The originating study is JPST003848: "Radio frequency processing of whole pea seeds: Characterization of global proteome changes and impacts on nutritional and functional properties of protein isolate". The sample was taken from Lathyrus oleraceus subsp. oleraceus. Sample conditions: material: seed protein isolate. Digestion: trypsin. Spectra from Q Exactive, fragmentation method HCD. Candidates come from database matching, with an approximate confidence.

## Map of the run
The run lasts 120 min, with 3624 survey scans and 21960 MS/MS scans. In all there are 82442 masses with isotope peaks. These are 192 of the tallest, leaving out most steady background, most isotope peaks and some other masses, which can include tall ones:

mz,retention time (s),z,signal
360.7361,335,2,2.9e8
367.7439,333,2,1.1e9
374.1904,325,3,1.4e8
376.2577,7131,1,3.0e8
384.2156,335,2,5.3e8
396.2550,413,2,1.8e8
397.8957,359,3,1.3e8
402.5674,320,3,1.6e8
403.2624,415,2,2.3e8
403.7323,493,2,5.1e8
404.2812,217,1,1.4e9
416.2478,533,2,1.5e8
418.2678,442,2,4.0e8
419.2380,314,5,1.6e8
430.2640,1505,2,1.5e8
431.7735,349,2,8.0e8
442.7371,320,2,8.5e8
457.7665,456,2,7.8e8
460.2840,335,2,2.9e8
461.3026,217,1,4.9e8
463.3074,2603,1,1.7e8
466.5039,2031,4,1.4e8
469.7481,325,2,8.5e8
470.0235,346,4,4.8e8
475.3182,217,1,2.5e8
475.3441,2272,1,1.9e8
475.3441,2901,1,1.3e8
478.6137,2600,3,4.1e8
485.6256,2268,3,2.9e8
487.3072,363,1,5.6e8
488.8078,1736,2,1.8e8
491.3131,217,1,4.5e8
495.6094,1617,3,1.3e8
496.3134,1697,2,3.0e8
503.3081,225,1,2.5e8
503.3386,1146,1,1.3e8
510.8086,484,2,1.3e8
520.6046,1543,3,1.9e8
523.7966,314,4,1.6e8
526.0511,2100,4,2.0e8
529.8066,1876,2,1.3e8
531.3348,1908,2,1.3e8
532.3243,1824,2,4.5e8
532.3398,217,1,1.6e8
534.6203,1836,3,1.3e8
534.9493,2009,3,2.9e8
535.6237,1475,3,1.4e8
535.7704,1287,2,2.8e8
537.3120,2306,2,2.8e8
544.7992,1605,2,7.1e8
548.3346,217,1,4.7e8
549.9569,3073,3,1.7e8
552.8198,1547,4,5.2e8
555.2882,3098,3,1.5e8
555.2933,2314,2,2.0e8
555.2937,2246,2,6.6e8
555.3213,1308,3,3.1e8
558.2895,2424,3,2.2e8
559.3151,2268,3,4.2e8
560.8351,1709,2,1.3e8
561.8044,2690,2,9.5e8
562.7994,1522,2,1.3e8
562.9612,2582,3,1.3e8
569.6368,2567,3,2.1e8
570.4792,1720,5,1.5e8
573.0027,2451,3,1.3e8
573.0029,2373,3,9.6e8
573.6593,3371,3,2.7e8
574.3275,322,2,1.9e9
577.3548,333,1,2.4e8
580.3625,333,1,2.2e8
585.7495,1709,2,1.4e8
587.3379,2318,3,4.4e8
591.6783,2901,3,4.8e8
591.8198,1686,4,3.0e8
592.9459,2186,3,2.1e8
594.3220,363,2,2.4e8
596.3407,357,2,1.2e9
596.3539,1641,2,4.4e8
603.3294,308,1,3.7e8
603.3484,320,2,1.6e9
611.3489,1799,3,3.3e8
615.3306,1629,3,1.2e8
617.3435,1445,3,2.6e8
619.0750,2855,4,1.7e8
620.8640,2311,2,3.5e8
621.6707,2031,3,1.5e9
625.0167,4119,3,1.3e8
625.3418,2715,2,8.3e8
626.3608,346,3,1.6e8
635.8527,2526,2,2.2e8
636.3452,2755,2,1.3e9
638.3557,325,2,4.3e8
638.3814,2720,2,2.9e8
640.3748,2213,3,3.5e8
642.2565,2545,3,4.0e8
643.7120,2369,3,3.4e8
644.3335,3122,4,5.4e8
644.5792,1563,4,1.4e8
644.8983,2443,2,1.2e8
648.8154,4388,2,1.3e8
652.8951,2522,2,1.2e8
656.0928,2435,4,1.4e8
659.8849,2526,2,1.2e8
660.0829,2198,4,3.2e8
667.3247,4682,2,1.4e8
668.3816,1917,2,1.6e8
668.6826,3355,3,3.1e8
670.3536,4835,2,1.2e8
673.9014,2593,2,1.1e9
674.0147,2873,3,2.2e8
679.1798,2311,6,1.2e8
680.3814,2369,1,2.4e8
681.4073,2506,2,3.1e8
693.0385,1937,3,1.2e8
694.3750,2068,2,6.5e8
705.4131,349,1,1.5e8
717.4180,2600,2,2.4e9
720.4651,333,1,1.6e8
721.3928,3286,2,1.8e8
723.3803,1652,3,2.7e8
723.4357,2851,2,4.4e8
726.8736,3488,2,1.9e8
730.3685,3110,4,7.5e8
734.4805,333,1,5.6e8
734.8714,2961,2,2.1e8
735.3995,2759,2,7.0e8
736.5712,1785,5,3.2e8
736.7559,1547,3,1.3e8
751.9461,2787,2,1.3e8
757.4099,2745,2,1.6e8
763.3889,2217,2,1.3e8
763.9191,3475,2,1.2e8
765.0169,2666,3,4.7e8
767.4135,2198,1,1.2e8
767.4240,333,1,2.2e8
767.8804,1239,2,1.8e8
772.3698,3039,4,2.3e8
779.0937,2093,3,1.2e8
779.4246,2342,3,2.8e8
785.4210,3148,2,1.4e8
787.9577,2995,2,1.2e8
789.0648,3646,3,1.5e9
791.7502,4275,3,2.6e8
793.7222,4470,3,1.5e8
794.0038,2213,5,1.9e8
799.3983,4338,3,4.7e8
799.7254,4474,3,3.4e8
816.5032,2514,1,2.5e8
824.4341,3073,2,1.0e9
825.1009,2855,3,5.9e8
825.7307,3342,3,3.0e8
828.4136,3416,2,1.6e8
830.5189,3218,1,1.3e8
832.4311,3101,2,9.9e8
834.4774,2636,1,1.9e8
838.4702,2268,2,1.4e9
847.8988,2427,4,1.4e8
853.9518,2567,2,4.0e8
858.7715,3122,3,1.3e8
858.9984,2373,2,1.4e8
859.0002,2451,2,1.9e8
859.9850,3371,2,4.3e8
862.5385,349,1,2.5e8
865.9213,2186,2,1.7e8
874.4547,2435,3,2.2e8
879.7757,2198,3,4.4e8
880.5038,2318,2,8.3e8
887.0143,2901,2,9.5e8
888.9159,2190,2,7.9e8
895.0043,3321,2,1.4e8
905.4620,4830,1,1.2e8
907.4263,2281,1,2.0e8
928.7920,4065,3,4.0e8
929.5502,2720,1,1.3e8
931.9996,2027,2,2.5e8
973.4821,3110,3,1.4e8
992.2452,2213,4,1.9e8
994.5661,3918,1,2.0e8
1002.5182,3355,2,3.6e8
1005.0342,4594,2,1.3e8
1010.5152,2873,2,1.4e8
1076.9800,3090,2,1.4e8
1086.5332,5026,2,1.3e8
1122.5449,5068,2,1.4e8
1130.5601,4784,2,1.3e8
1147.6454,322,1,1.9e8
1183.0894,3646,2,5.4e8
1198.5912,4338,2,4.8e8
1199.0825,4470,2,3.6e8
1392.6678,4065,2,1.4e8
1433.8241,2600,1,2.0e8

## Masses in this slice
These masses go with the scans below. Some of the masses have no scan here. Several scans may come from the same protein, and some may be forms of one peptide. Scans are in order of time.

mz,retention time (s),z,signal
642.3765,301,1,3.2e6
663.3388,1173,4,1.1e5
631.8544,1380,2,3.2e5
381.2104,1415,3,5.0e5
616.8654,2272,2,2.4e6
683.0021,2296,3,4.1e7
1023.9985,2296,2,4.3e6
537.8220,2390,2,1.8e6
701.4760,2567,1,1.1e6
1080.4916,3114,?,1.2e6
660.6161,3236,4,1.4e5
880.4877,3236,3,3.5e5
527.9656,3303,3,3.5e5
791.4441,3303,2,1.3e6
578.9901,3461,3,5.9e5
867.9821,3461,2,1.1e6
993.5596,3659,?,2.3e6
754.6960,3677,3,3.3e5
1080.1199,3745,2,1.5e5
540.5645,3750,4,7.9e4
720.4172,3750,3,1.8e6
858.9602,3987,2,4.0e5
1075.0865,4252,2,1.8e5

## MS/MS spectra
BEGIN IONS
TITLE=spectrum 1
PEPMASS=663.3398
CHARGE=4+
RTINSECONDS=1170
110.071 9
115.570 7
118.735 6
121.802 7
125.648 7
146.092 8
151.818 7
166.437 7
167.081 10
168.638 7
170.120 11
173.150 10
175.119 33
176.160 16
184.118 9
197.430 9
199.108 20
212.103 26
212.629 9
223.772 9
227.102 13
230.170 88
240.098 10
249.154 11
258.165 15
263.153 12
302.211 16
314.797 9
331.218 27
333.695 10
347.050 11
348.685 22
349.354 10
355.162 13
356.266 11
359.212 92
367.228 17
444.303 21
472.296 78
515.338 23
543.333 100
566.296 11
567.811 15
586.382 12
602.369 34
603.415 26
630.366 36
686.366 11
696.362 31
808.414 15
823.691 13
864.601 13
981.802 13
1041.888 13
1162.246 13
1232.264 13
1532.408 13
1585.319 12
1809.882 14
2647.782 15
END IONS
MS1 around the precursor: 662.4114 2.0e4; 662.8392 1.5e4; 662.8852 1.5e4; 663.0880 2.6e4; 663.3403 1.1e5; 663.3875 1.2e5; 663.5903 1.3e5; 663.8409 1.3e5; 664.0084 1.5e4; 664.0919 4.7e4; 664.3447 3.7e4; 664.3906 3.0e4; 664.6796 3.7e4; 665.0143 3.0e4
Peak identities:
y1	175.119
y3	603.415
y3++	302.211
y12++	808.414
b1	367.228
b1++	184.118
b2++	212.629
b3++	263.153
b5	696.362
b5++	348.685
y3-NH3	586.382
y10-H2O++	686.366
y14-NH3	1809.882
internal PEQ	355.162
Imm-H	110.071
whole tag	230.170
Hits:
1. [TMT6plex]-HGTGNQPNPEQQSAQEDAK[TMT6plex]R [0.85]
Protein: Uncharacterized protein (KIW84_072357, A0A9D4ZU88)

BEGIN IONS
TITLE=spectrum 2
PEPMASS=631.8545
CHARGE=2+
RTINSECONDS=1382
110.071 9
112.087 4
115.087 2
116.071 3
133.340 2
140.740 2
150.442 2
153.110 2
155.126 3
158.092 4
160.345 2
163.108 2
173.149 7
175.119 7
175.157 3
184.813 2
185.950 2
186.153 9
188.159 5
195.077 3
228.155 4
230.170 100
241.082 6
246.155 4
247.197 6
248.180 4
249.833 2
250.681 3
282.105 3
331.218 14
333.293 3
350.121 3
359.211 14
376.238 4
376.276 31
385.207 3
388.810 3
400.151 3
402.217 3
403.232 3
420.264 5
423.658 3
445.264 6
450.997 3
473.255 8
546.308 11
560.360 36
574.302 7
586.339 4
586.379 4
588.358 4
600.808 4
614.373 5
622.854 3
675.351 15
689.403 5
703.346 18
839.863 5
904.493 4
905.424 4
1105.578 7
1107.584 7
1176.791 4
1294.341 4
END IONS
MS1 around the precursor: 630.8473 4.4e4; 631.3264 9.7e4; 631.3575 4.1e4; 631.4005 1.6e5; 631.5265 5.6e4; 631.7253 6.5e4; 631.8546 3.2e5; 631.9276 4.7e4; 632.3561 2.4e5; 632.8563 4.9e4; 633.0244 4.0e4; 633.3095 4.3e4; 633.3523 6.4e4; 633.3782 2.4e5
Peak identities:
y1	376.276
y3	560.360
y4	689.403
y6	904.493
b1	359.211
b2	473.255
b3	574.302
b4	703.346
a1	331.218
a2	445.264
a3	546.308
a4	675.351
whole tag	230.170
Hits:
1. [TMT6plex]-ENTEPSK[TMT6plex] [0.90]
Protein: Stress-response A/B barrel domain-containing protein (KIW84_040625, A0A9D4X7K7)

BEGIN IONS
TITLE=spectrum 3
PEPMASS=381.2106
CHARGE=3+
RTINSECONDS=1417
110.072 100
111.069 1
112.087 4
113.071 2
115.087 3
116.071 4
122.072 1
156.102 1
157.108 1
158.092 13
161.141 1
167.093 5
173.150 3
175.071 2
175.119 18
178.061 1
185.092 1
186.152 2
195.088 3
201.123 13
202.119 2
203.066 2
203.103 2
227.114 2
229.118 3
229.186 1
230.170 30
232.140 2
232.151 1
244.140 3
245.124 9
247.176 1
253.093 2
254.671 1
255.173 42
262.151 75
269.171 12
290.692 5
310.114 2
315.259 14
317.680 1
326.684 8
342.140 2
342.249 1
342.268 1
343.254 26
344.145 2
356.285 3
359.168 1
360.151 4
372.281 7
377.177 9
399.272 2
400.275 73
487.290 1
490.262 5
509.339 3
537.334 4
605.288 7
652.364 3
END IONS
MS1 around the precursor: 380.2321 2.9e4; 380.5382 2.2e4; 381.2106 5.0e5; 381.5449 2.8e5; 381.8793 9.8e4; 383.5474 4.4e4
Peak identities:
y1	175.119
y2	262.151
y3	377.177
y4	490.262
y5	605.288
b1	343.254
b2	400.275
b3	537.334
b3++	269.171
b4	652.364
b4++	326.684
y1-H2O	157.108
y1-NH3	158.092
y2-H2O	244.140
y2-NH3	245.124
y3-H2O	359.168
y3-NH3	360.151
b4-H2O++	317.680
a1	315.259
a2	372.281
a3	509.339
internal GH-CO	167.093
internal DS-CO	175.071
internal GH	195.088
internal DI-CO	201.123
internal DS	203.066
internal DI	229.118
internal HD	253.093
internal GHD	310.114
internal DID	344.145
Imm-H	110.072
Imm-R-NH3	112.087
whole tag	230.170
Hits:
1. [TMT6plex]-LGHDIDSR [0.99]
Protein: Long chain acyl-CoA synthetase 8 (KIW84_053074, A0A9D4WRR2)

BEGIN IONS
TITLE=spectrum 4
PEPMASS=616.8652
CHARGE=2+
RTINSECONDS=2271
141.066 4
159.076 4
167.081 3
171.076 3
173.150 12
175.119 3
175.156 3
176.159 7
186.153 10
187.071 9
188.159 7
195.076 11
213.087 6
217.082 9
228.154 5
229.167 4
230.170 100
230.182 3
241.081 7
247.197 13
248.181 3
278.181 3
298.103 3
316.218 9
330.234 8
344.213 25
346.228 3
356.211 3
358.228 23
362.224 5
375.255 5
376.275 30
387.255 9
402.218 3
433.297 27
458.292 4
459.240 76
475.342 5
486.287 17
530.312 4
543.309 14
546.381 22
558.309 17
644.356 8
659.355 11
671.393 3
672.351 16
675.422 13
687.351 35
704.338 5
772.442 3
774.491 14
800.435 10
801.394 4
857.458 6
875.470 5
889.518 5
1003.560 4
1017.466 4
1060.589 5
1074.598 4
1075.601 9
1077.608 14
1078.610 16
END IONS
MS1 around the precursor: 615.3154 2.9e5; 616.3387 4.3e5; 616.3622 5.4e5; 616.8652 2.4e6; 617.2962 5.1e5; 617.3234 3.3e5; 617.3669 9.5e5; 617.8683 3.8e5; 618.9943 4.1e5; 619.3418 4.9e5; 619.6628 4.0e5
Peak identities:
y1	376.275
y2	433.297
y3	546.381
y4	675.422
y5	774.491
y6	889.518
b1	344.213
b2	459.240
b3	558.309
b4	687.351
b5	800.435
b6	857.458
a1	316.218
a3	530.312
a4	659.355
a5	772.442
whole tag	230.170
Hits:
1. [TMT6plex]-NDVELGK[TMT6plex] [0.99]
Protein: Histone H2A.2 (P40281)

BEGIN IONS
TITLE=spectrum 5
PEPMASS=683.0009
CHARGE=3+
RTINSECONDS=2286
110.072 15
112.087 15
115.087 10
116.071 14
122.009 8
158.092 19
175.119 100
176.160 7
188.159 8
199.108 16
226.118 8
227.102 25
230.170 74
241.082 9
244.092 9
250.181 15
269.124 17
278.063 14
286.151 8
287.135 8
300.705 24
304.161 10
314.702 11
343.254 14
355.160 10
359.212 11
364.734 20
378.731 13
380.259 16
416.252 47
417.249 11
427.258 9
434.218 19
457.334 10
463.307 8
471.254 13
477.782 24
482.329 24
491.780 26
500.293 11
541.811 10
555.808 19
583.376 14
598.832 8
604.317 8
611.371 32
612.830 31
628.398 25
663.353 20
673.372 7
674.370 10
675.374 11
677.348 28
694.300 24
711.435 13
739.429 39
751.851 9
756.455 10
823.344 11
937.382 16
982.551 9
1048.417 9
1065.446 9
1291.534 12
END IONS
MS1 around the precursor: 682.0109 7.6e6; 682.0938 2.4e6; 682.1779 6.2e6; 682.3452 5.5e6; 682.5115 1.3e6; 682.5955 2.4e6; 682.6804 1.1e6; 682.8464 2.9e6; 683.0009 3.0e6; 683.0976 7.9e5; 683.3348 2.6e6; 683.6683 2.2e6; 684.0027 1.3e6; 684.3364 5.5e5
Peak identities:
y1	175.119
y2	304.161
y3	417.249
y5	694.300
y6	823.344
y7	937.382
y8	1065.446
y10	1291.534
b1	343.254
b2++	250.181
b3	628.398
b3++	314.702
b4	756.455
b4++	378.731
b5++	427.258
b6	982.551
b6++	491.780
b7++	555.808
b8++	612.830
b9++	677.348
b10++	751.851
y1-NH3	158.092
y2-H2O	286.151
y2-NH3	287.135
y8-NH3	1048.417
b2-NH3	482.329
b3-NH3	611.371
b4-NH3	739.429
b8-NH3++	604.317
internal PE-CO	199.108
internal QP	226.118
internal PE	227.102
internal NE	244.092
internal C[+45.9877]Q	278.063
internal EQP	355.160
Imm-R-NH3	112.087
whole tag	230.170
Hits:
1. [+229.1629]-LREQPEQNEC[+45.9877]QLER [0.90]
Protein: Legumin A2 (LEGA2, P15838)

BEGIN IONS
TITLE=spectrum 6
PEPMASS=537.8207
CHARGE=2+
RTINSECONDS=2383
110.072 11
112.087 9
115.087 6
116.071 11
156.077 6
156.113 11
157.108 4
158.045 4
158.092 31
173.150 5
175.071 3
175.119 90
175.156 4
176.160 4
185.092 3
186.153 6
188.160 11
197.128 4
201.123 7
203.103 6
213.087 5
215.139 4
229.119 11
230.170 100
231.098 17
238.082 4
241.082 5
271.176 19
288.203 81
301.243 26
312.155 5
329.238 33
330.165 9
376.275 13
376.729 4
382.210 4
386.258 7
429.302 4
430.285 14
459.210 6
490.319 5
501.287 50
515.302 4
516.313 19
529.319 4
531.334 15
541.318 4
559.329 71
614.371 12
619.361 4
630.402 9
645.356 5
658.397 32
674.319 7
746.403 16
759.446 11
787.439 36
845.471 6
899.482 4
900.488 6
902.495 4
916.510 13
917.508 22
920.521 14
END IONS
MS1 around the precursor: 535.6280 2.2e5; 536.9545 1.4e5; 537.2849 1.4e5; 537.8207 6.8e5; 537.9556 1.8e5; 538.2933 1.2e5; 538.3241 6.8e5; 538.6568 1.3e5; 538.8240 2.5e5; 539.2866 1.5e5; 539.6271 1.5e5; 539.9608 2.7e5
Peak identities:
y1	175.119
y2	288.203
y4	516.313
y5	645.356
y6	746.403
b1	329.238
b2	430.285
b3	559.329
b4	658.397
b5	787.439
y1-H2O	157.108
y1-NH3	158.092
y2-NH3	271.176
b3-H2O	541.318
a1	301.243
a3	531.334
a4	630.402
a5	759.446
internal EV-CO	201.123
internal TE-CO	203.103
internal TE-H2O	213.087
internal EV	229.119
internal TE	231.098
internal TEV-H2O	312.155
internal TEV	330.165
internal TEVE	459.210
Imm-R-NH3	112.087
whole tag	230.170
Hits:
1. [TMT6plex]-VTEVELR [0.99]
Protein: Coiled-coil domain-containing protein (KIW84_050018, A0A9D5ABG0)

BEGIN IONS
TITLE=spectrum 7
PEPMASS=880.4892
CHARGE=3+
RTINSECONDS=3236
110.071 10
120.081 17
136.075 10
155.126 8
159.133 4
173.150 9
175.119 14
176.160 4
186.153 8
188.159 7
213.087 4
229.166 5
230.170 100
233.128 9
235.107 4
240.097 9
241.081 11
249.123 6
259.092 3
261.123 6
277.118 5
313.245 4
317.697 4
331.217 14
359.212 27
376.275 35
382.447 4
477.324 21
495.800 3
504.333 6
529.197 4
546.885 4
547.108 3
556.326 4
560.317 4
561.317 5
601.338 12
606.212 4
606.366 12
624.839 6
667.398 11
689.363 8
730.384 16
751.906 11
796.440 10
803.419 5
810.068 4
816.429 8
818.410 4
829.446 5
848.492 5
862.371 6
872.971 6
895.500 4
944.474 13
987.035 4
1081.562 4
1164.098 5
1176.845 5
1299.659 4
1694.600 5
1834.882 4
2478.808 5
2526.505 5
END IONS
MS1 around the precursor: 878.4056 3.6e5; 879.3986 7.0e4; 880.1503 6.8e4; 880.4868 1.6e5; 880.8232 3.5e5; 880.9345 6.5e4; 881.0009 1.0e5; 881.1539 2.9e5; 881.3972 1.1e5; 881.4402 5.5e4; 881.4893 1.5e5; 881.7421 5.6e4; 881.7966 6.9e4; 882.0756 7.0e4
Peak identities:
y1	376.275
y2	504.333
y3	667.398
y4	796.440
y5	895.500
y10++	848.492
b1	359.212
b3	601.338
b4	730.384
b5	829.446
b6	944.474
b9++	751.906
b10++	816.429
b11++	872.971
b13++	987.035
y6-H2O++	495.800
y7-H2O++	560.317
a1	331.217
Imm-Y	136.075
whole tag	230.170
Hits:
1. [TMT6plex]-ELEEVDSNK[TMT6plex]ELVEYQK[TMT6plex] [0.99]
Protein: Stress-response A/B barrel domain-containing protein (KIW84_040625, A0A9D4X7K7)

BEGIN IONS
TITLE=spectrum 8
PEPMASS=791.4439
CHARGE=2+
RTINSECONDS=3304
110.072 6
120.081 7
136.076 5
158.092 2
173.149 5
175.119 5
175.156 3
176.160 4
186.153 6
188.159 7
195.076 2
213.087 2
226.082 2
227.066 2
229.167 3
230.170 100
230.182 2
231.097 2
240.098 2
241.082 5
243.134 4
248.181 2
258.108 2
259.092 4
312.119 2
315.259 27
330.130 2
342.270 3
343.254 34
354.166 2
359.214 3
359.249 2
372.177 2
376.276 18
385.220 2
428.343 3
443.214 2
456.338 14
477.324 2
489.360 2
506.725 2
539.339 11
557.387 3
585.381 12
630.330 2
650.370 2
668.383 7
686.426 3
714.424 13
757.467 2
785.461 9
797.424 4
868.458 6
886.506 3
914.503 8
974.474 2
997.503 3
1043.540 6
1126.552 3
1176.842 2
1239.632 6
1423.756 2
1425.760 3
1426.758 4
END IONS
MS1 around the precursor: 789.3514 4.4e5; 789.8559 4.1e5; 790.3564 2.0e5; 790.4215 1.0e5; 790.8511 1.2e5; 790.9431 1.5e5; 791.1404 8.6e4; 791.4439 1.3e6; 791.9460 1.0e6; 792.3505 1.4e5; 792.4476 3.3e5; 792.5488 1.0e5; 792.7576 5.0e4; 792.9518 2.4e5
Peak identities:
y1	376.276
y2	539.339
y3	668.383
y4	797.424
y5	868.458
y6	997.503
y7	1126.552
y8	1239.632
b1	343.254
b2	456.338
b3	585.381
b4	714.424
b5	785.461
b6	914.503
b7	1043.540
y1-NH3	359.249
y3-H2O	650.370
a1	315.259
a2	428.343
a3	557.387
a4	686.426
a5	757.467
a6	886.506
internal EE-CO	231.097
internal EE-H2O	241.082
internal LE	243.134
internal EE	259.092
internal EEA-H2O	312.119
internal EEA	330.130
internal LEE-H2O	354.166
internal LEE	372.177
internal LEEA	443.214
Imm-Y	136.076
whole tag	230.170
Hits:
1. [TMT6plex]-ILEEAEEYK[TMT6plex] [0.95]
Protein: Clathrin light chain (KIW84_015471, A0A9D5H0Z2)

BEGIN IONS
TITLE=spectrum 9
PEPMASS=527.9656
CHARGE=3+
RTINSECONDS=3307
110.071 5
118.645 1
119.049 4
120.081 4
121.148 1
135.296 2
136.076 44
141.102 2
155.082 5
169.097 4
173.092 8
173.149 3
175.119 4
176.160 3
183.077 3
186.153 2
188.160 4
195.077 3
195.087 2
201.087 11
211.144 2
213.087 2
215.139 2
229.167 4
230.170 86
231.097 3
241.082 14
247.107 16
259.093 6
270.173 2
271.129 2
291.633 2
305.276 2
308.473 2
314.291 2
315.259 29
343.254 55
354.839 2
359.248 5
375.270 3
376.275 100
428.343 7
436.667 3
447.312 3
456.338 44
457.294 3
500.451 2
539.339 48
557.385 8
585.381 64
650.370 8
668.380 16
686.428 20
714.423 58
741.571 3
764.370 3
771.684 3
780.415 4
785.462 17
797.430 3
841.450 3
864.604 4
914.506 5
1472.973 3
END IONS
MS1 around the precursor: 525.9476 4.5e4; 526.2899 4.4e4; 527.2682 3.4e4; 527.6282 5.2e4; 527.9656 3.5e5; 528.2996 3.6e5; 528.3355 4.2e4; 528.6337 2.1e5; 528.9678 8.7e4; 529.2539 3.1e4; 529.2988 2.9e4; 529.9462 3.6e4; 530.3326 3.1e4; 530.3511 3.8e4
The same neutral mass as scan 8, at another charge and at about the same time. Recurring here: that scan's b3, b4, b5, b6, y1, y2, y3 and y4.
Peak identities:
y1	376.275
y2	539.339
y2++	270.173
y3	668.380
y4	797.430
b1	343.254
b2	456.338
b3	585.381
b4	714.423
b5	785.462
b6	914.506
y1-NH3	359.248
y3-H2O	650.370
a1	315.259
a2	428.343
a3	557.385
a4	686.428
internal EA-CO	173.092
internal EA-H2O	183.077
internal EA	201.087
internal EE-CO	231.097
internal EE-H2O	241.082
internal EE	259.093
Imm-Y	136.076
whole tag	230.170
Hits:
1. [TMT6plex]-ILEEAEEYK[TMT6plex] [0.95]
Protein: Clathrin light chain (KIW84_015471, A0A9D5H0Z2)

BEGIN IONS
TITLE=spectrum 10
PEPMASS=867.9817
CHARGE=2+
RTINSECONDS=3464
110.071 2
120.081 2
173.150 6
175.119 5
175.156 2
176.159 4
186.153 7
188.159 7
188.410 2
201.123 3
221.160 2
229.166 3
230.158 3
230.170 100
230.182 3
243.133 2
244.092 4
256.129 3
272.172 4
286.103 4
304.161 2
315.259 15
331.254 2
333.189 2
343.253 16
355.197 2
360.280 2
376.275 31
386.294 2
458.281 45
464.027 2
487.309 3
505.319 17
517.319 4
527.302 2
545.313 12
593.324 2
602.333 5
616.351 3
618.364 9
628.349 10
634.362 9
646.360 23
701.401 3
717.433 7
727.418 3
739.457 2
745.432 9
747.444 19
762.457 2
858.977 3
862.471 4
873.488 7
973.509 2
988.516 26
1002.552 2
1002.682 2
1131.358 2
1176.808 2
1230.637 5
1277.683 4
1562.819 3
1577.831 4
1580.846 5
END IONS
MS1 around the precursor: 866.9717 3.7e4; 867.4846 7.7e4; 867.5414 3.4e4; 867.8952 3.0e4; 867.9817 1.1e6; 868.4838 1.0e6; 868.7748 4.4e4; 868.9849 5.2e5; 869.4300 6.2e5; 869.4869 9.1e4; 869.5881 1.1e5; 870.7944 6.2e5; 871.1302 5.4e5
Peak identities:
y1	376.275
y2	505.319
y3	634.362
y4	747.444
y5	862.471
y9	1277.683
b1	343.253
b2	458.281
b3	545.313
b4	646.360
b5	745.432
b6	873.488
b7	988.516
b9	1230.637
y2-H2O	487.309
y3-H2O	616.351
y6-NH3	973.509
b3-H2O	527.302
b4-H2O	628.349
b5-H2O	727.418
a1	315.259
a3	517.319
a4	618.364
a5	717.433
precursor-H2O++	858.977
internal TV	201.123
internal LE	243.133
internal QD	244.092
whole tag	230.170
Hits:
1. [TMT6plex]-LDSTVQDLEEK[TMT6plex] [0.99]
Protein: Prefoldin subunit 6 (KIW84_022649, A0A9D4YBQ3)

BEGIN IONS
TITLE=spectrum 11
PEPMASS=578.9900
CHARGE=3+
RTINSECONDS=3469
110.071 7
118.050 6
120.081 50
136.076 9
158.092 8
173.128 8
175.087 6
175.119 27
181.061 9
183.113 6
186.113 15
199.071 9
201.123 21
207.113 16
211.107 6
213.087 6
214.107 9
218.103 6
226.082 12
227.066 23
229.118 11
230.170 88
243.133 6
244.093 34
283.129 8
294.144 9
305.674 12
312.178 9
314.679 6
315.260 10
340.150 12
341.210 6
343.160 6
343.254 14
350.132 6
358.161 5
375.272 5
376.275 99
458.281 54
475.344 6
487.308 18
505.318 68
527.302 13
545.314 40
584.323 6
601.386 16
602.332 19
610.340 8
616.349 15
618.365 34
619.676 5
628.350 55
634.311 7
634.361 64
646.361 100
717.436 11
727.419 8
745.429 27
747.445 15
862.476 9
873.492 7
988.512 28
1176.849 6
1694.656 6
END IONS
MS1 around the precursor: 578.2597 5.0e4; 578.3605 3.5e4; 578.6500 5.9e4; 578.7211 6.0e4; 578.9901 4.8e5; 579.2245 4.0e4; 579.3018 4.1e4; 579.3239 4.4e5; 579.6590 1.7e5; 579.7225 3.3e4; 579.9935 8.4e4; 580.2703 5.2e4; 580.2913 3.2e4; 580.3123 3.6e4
The same neutral mass as scan 10, at another charge and at about the same time. Shared peaks include scan 10's b5, b6, b7, y1, y2, y3, y4 and y5.
Peak identities:
y1	376.275
y2	505.318
y3	634.361
y4	747.445
y5	862.476
b1	343.254
b2	458.281
b3	545.314
b4	646.361
b5	745.429
b6	873.492
b7	988.512
y2-H2O	487.308
y3-H2O	616.349
b3-H2O	527.302
b4-H2O	628.350
b5-H2O	727.419
a1	315.260
a4	618.365
a5	717.436
internal TV-CO	173.128
internal TV-H2O	183.113
internal TV	201.123
internal DL	229.118
internal LE	243.133
internal QD	244.093
internal DLE-H2O	340.150
internal VQD	343.160
internal DLE	358.161
whole tag	230.170
Hits:
1. [TMT6plex]-LDSTVQDLEEK[TMT6plex] [0.99]
Protein: Prefoldin subunit 6 (KIW84_022649, A0A9D4YBQ3)

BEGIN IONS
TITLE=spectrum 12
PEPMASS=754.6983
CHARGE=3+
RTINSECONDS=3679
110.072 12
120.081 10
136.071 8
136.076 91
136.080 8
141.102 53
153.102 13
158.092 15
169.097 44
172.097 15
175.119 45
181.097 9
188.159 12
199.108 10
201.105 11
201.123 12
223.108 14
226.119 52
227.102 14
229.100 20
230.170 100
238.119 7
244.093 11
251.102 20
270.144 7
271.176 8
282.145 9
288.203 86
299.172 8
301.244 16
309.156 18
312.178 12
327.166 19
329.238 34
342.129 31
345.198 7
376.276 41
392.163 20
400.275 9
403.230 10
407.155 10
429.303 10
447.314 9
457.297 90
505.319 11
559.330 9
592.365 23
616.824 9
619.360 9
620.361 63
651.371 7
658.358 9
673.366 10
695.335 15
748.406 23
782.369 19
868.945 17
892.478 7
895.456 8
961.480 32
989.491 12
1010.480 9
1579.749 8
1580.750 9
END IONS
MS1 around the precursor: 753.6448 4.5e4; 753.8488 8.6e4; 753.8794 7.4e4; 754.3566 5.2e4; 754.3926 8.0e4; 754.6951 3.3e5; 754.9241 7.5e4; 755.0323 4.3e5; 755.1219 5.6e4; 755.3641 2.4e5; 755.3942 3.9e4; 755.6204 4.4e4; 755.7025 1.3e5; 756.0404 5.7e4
Peak identities:
y1	175.119
y2	288.203
y3	403.230
y5	695.335
y6	782.369
y7	895.456
y8	1010.480
b1	329.238
b2	457.297
b3	620.361
b6	961.480
y1-NH3	158.092
y2-NH3	271.176
a1	301.244
a2	429.303
a3	592.365
internal PE-CO	199.108
internal LS	201.123
internal SY-CO	223.108
internal PE	227.102
internal QD	244.093
internal SY	251.102
internal PED	342.129
internal DYQ	407.155
Imm-Y	136.076
whole tag	230.170
Hits:
1. [TMT6plex]-VQYPEDYQDLSYEDLR [0.99]
Protein: Transportin mos14 (KIW84_041760, A0A9D4X963)

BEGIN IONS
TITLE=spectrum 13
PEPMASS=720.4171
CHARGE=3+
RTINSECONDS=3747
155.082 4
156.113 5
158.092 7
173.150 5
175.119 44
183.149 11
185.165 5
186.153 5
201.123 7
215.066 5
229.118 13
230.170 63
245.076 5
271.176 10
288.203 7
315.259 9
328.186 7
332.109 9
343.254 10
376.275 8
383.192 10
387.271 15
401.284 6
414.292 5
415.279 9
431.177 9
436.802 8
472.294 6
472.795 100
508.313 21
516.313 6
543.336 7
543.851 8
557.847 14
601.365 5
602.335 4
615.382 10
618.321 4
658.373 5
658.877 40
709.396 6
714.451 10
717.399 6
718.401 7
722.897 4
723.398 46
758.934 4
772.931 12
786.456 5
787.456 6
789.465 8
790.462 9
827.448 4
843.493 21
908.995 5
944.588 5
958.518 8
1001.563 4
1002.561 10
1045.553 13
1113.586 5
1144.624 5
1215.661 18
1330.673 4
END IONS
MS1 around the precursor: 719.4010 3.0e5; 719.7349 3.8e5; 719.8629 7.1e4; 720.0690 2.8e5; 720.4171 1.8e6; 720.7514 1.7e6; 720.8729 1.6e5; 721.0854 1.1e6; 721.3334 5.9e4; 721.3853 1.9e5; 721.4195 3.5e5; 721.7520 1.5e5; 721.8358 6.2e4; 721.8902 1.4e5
Peak identities:
y1	175.119
y2	288.203
y3	387.271
y4	516.313
y5	615.382
y6	714.451
y7	843.493
y8	958.518
y9	1045.553
y10	1144.624
y11	1215.661
y12	1330.673
y14++	908.995
b1	343.254
b3++	415.279
b4	944.588
b4++	472.795
b5++	508.313
b6++	557.847
b7++	601.365
b8++	658.877
b9++	723.398
b10++	772.931
y1-NH3	158.092
y2-NH3	271.176
a1	315.259
internal EV-CO	201.123
internal EV	229.118
internal ED	245.076
internal EVV	328.186
internal SDE	332.109
internal VSDE	431.177
internal K[TMT6plex]ED	602.335
whole tag	230.170
Hits:
1. [TMT6plex]-LK[TMT6plex]EDAVSDEVVEVIR [0.99]
Protein: Stress-response A/B barrel domain-containing protein (KIW84_040625, A0A9D4X7K7)

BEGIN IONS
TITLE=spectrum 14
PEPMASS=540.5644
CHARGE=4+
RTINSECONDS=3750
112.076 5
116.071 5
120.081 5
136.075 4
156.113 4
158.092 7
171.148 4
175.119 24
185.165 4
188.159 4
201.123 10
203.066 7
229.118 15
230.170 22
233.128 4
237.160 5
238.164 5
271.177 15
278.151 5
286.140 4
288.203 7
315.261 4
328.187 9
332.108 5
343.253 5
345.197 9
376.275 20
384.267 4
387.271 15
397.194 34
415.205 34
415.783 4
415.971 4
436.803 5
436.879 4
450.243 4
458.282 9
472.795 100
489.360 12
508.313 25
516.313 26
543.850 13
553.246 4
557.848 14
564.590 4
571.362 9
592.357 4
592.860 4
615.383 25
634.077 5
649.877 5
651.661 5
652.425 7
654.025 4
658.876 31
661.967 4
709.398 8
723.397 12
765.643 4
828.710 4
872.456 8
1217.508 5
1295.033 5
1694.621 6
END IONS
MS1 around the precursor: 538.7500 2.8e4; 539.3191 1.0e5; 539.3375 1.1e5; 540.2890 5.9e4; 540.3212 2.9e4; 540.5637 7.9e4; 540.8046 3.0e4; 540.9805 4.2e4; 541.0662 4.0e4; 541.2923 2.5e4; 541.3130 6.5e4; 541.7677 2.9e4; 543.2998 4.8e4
Same neutral mass as scan 13, at another charge and at about the same time. Shared peaks include that scan's b6++, b8++, b9++, y1, y2, y3, y4 and y5.
Peak identities:
y1	175.119
y2	288.203
y3	387.271
y4	516.313
y5	615.383
b1	343.253
b4++	472.795
b5++	508.313
b6++	557.848
b8++	658.876
b9++	723.397
y1-NH3	158.092
y2-NH3	271.177
b7-H2O++	592.357
b8-H2O++	649.877
a1	315.261
internal EV-CO	201.123
internal SD	203.066
internal EV	229.118
internal DAV	286.140
internal EVV	328.187
internal SDE	332.108
whole tag	230.170
b7-H2O++ isotope	592.860
Hits:
1. [TMT6plex]-LK[TMT6plex]EDAVSDEVVEVIR [0.99]
Protein: Stress-response A/B barrel domain-containing protein (KIW84_040625, A0A9D4X7K7)

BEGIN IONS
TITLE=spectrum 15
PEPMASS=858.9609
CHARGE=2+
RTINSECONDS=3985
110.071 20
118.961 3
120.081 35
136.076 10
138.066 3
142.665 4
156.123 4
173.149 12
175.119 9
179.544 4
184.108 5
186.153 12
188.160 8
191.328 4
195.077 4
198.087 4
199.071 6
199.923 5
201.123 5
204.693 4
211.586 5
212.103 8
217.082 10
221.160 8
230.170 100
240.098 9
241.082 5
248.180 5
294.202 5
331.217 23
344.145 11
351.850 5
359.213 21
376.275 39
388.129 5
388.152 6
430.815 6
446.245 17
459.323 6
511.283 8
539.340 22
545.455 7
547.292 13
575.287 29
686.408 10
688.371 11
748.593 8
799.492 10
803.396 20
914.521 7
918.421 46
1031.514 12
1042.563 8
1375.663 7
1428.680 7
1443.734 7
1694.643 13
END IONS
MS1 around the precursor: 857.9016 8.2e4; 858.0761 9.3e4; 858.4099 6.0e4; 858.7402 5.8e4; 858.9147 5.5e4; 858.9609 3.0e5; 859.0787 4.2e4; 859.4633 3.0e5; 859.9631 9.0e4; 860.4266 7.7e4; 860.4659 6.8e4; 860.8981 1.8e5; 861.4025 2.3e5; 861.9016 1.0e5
Peak identities:
y1	376.275
y2	539.340
y3	686.408
y4	799.492
y5	914.521
b1	359.213
b2	446.245
b3	575.287
b4	688.371
b5	803.396
b6	918.421
b7	1031.514
a1	331.217
a3	547.292
internal SE-H2O	199.071
internal SE	217.082
internal IDD	344.145
Imm-F	120.081
Imm-Y	136.076
whole tag	230.170
Hits:
1. [TMT6plex]-ESEIDDLFYK[TMT6plex] [0.99]
Protein: Serine/arginine-rich splicing factor sr34a (KIW84_052260, A0A9D4WPM1)

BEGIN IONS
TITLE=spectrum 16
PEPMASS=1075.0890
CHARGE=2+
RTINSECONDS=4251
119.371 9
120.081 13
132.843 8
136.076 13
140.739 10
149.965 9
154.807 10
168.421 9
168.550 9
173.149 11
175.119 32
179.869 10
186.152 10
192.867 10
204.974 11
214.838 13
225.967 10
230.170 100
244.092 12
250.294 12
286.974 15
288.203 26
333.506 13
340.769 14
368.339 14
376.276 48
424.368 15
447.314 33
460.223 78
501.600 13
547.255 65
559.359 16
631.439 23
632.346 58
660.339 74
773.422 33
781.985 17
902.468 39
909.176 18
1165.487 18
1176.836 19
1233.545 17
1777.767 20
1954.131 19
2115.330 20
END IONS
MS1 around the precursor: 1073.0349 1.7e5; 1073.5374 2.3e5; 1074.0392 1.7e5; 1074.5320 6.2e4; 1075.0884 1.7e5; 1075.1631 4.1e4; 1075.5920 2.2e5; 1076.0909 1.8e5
Peak identities:
y1	376.276
y2	447.314
y4	631.439
b2	460.223
b3	547.255
b4	660.339
b5	773.422
b6	902.468
a4	632.346
whole tag	230.170
Hits:
1. [TMT6plex]-DDSIIEASTLDEAIAK[TMT6plex] [0.95]
Protein: Coiled-coil domain-containing protein (KIW84_050018, A0A9D5ABG0)

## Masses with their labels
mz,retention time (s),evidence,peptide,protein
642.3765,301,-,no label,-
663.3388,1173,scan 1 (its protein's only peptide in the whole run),[TMT6plex]-HGTGNQPNPEQQSAQEDAK[TMT6plex]R,Uncharacterized protein (A0A9D4ZU88) (rests on one peptide)
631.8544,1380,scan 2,[TMT6plex]-ENTEPSK[TMT6plex],Stress-response A/B barrel domain-containing protein (A0A9D4X7K7)
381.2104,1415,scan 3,[TMT6plex]-LGHDIDSR,Long chain acyl-CoA synthetase 8 (A0A9D4WRR2)
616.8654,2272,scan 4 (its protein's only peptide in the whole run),[TMT6plex]-NDVELGK[TMT6plex],Histone H2A.2 (P40281) (rests on one peptide)
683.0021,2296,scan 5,[+229.1629]-LREQPEQNEC[+45.9877]QLER,LEGA2
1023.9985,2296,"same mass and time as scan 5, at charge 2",[+229.1629]-LREQPEQNEC[+45.9877]QLER,LEGA2
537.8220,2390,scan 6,[TMT6plex]-VTEVELR,Coiled-coil domain-containing protein (A0A9D5ABG0)
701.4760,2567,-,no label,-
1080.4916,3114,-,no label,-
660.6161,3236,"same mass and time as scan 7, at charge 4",[TMT6plex]-ELEEVDSNK[TMT6plex]ELVEYQK[TMT6plex],Stress-response A/B barrel domain-containing protein (A0A9D4X7K7)
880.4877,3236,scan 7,[TMT6plex]-ELEEVDSNK[TMT6plex]ELVEYQK[TMT6plex],Stress-response A/B barrel domain-containing protein (A0A9D4X7K7)
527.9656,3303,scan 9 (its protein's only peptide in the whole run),[TMT6plex]-ILEEAEEYK[TMT6plex],Clathrin light chain (A0A9D5H0Z2) (rests on one peptide)
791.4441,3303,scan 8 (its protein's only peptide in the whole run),[TMT6plex]-ILEEAEEYK[TMT6plex],Clathrin light chain (A0A9D5H0Z2) (rests on one peptide)
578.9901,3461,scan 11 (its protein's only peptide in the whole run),[TMT6plex]-LDSTVQDLEEK[TMT6plex],Prefoldin subunit 6 (A0A9D4YBQ3) (rests on one peptide)
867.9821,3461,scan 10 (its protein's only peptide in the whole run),[TMT6plex]-LDSTVQDLEEK[TMT6plex],Prefoldin subunit 6 (A0A9D4YBQ3) (rests on one peptide)
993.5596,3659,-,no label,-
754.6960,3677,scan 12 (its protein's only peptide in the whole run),[TMT6plex]-VQYPEDYQDLSYEDLR,Transportin mos14 (A0A9D4X963) (rests on one peptide)
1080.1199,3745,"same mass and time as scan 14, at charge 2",[TMT6plex]-LK[TMT6plex]EDAVSDEVVEVIR,Stress-response A/B barrel domain-containing protein (A0A9D4X7K7)
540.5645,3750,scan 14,[TMT6plex]-LK[TMT6plex]EDAVSDEVVEVIR,Stress-response A/B barrel domain-containing protein (A0A9D4X7K7)
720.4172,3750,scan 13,[TMT6plex]-LK[TMT6plex]EDAVSDEVVEVIR,Stress-response A/B barrel domain-containing protein (A0A9D4X7K7)
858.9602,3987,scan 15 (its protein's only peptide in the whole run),[TMT6plex]-ESEIDDLFYK[TMT6plex],Serine/arginine-rich splicing factor sr34a (A0A9D4WPM1) (rests on one peptide)
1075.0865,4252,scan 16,[TMT6plex]-DDSIIEASTLDEAIAK[TMT6plex],Coiled-coil domain-containing protein (A0A9D5ABG0)

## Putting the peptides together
- Scans 2, 7, 13 and 14: 3 peptides of Stress-response A/B barrel domain-containing protein (KIW84_040625, A0A9D4X7K7). These scans cover residues 58-64, 167-181 and 220-235 of its 263 residues.
- Scans 6 and 16: 2 peptides of Coiled-coil domain-containing protein (KIW84_050018, A0A9D5ABG0). These scans cover residues 101-107 and 146-161 of its 226 residues.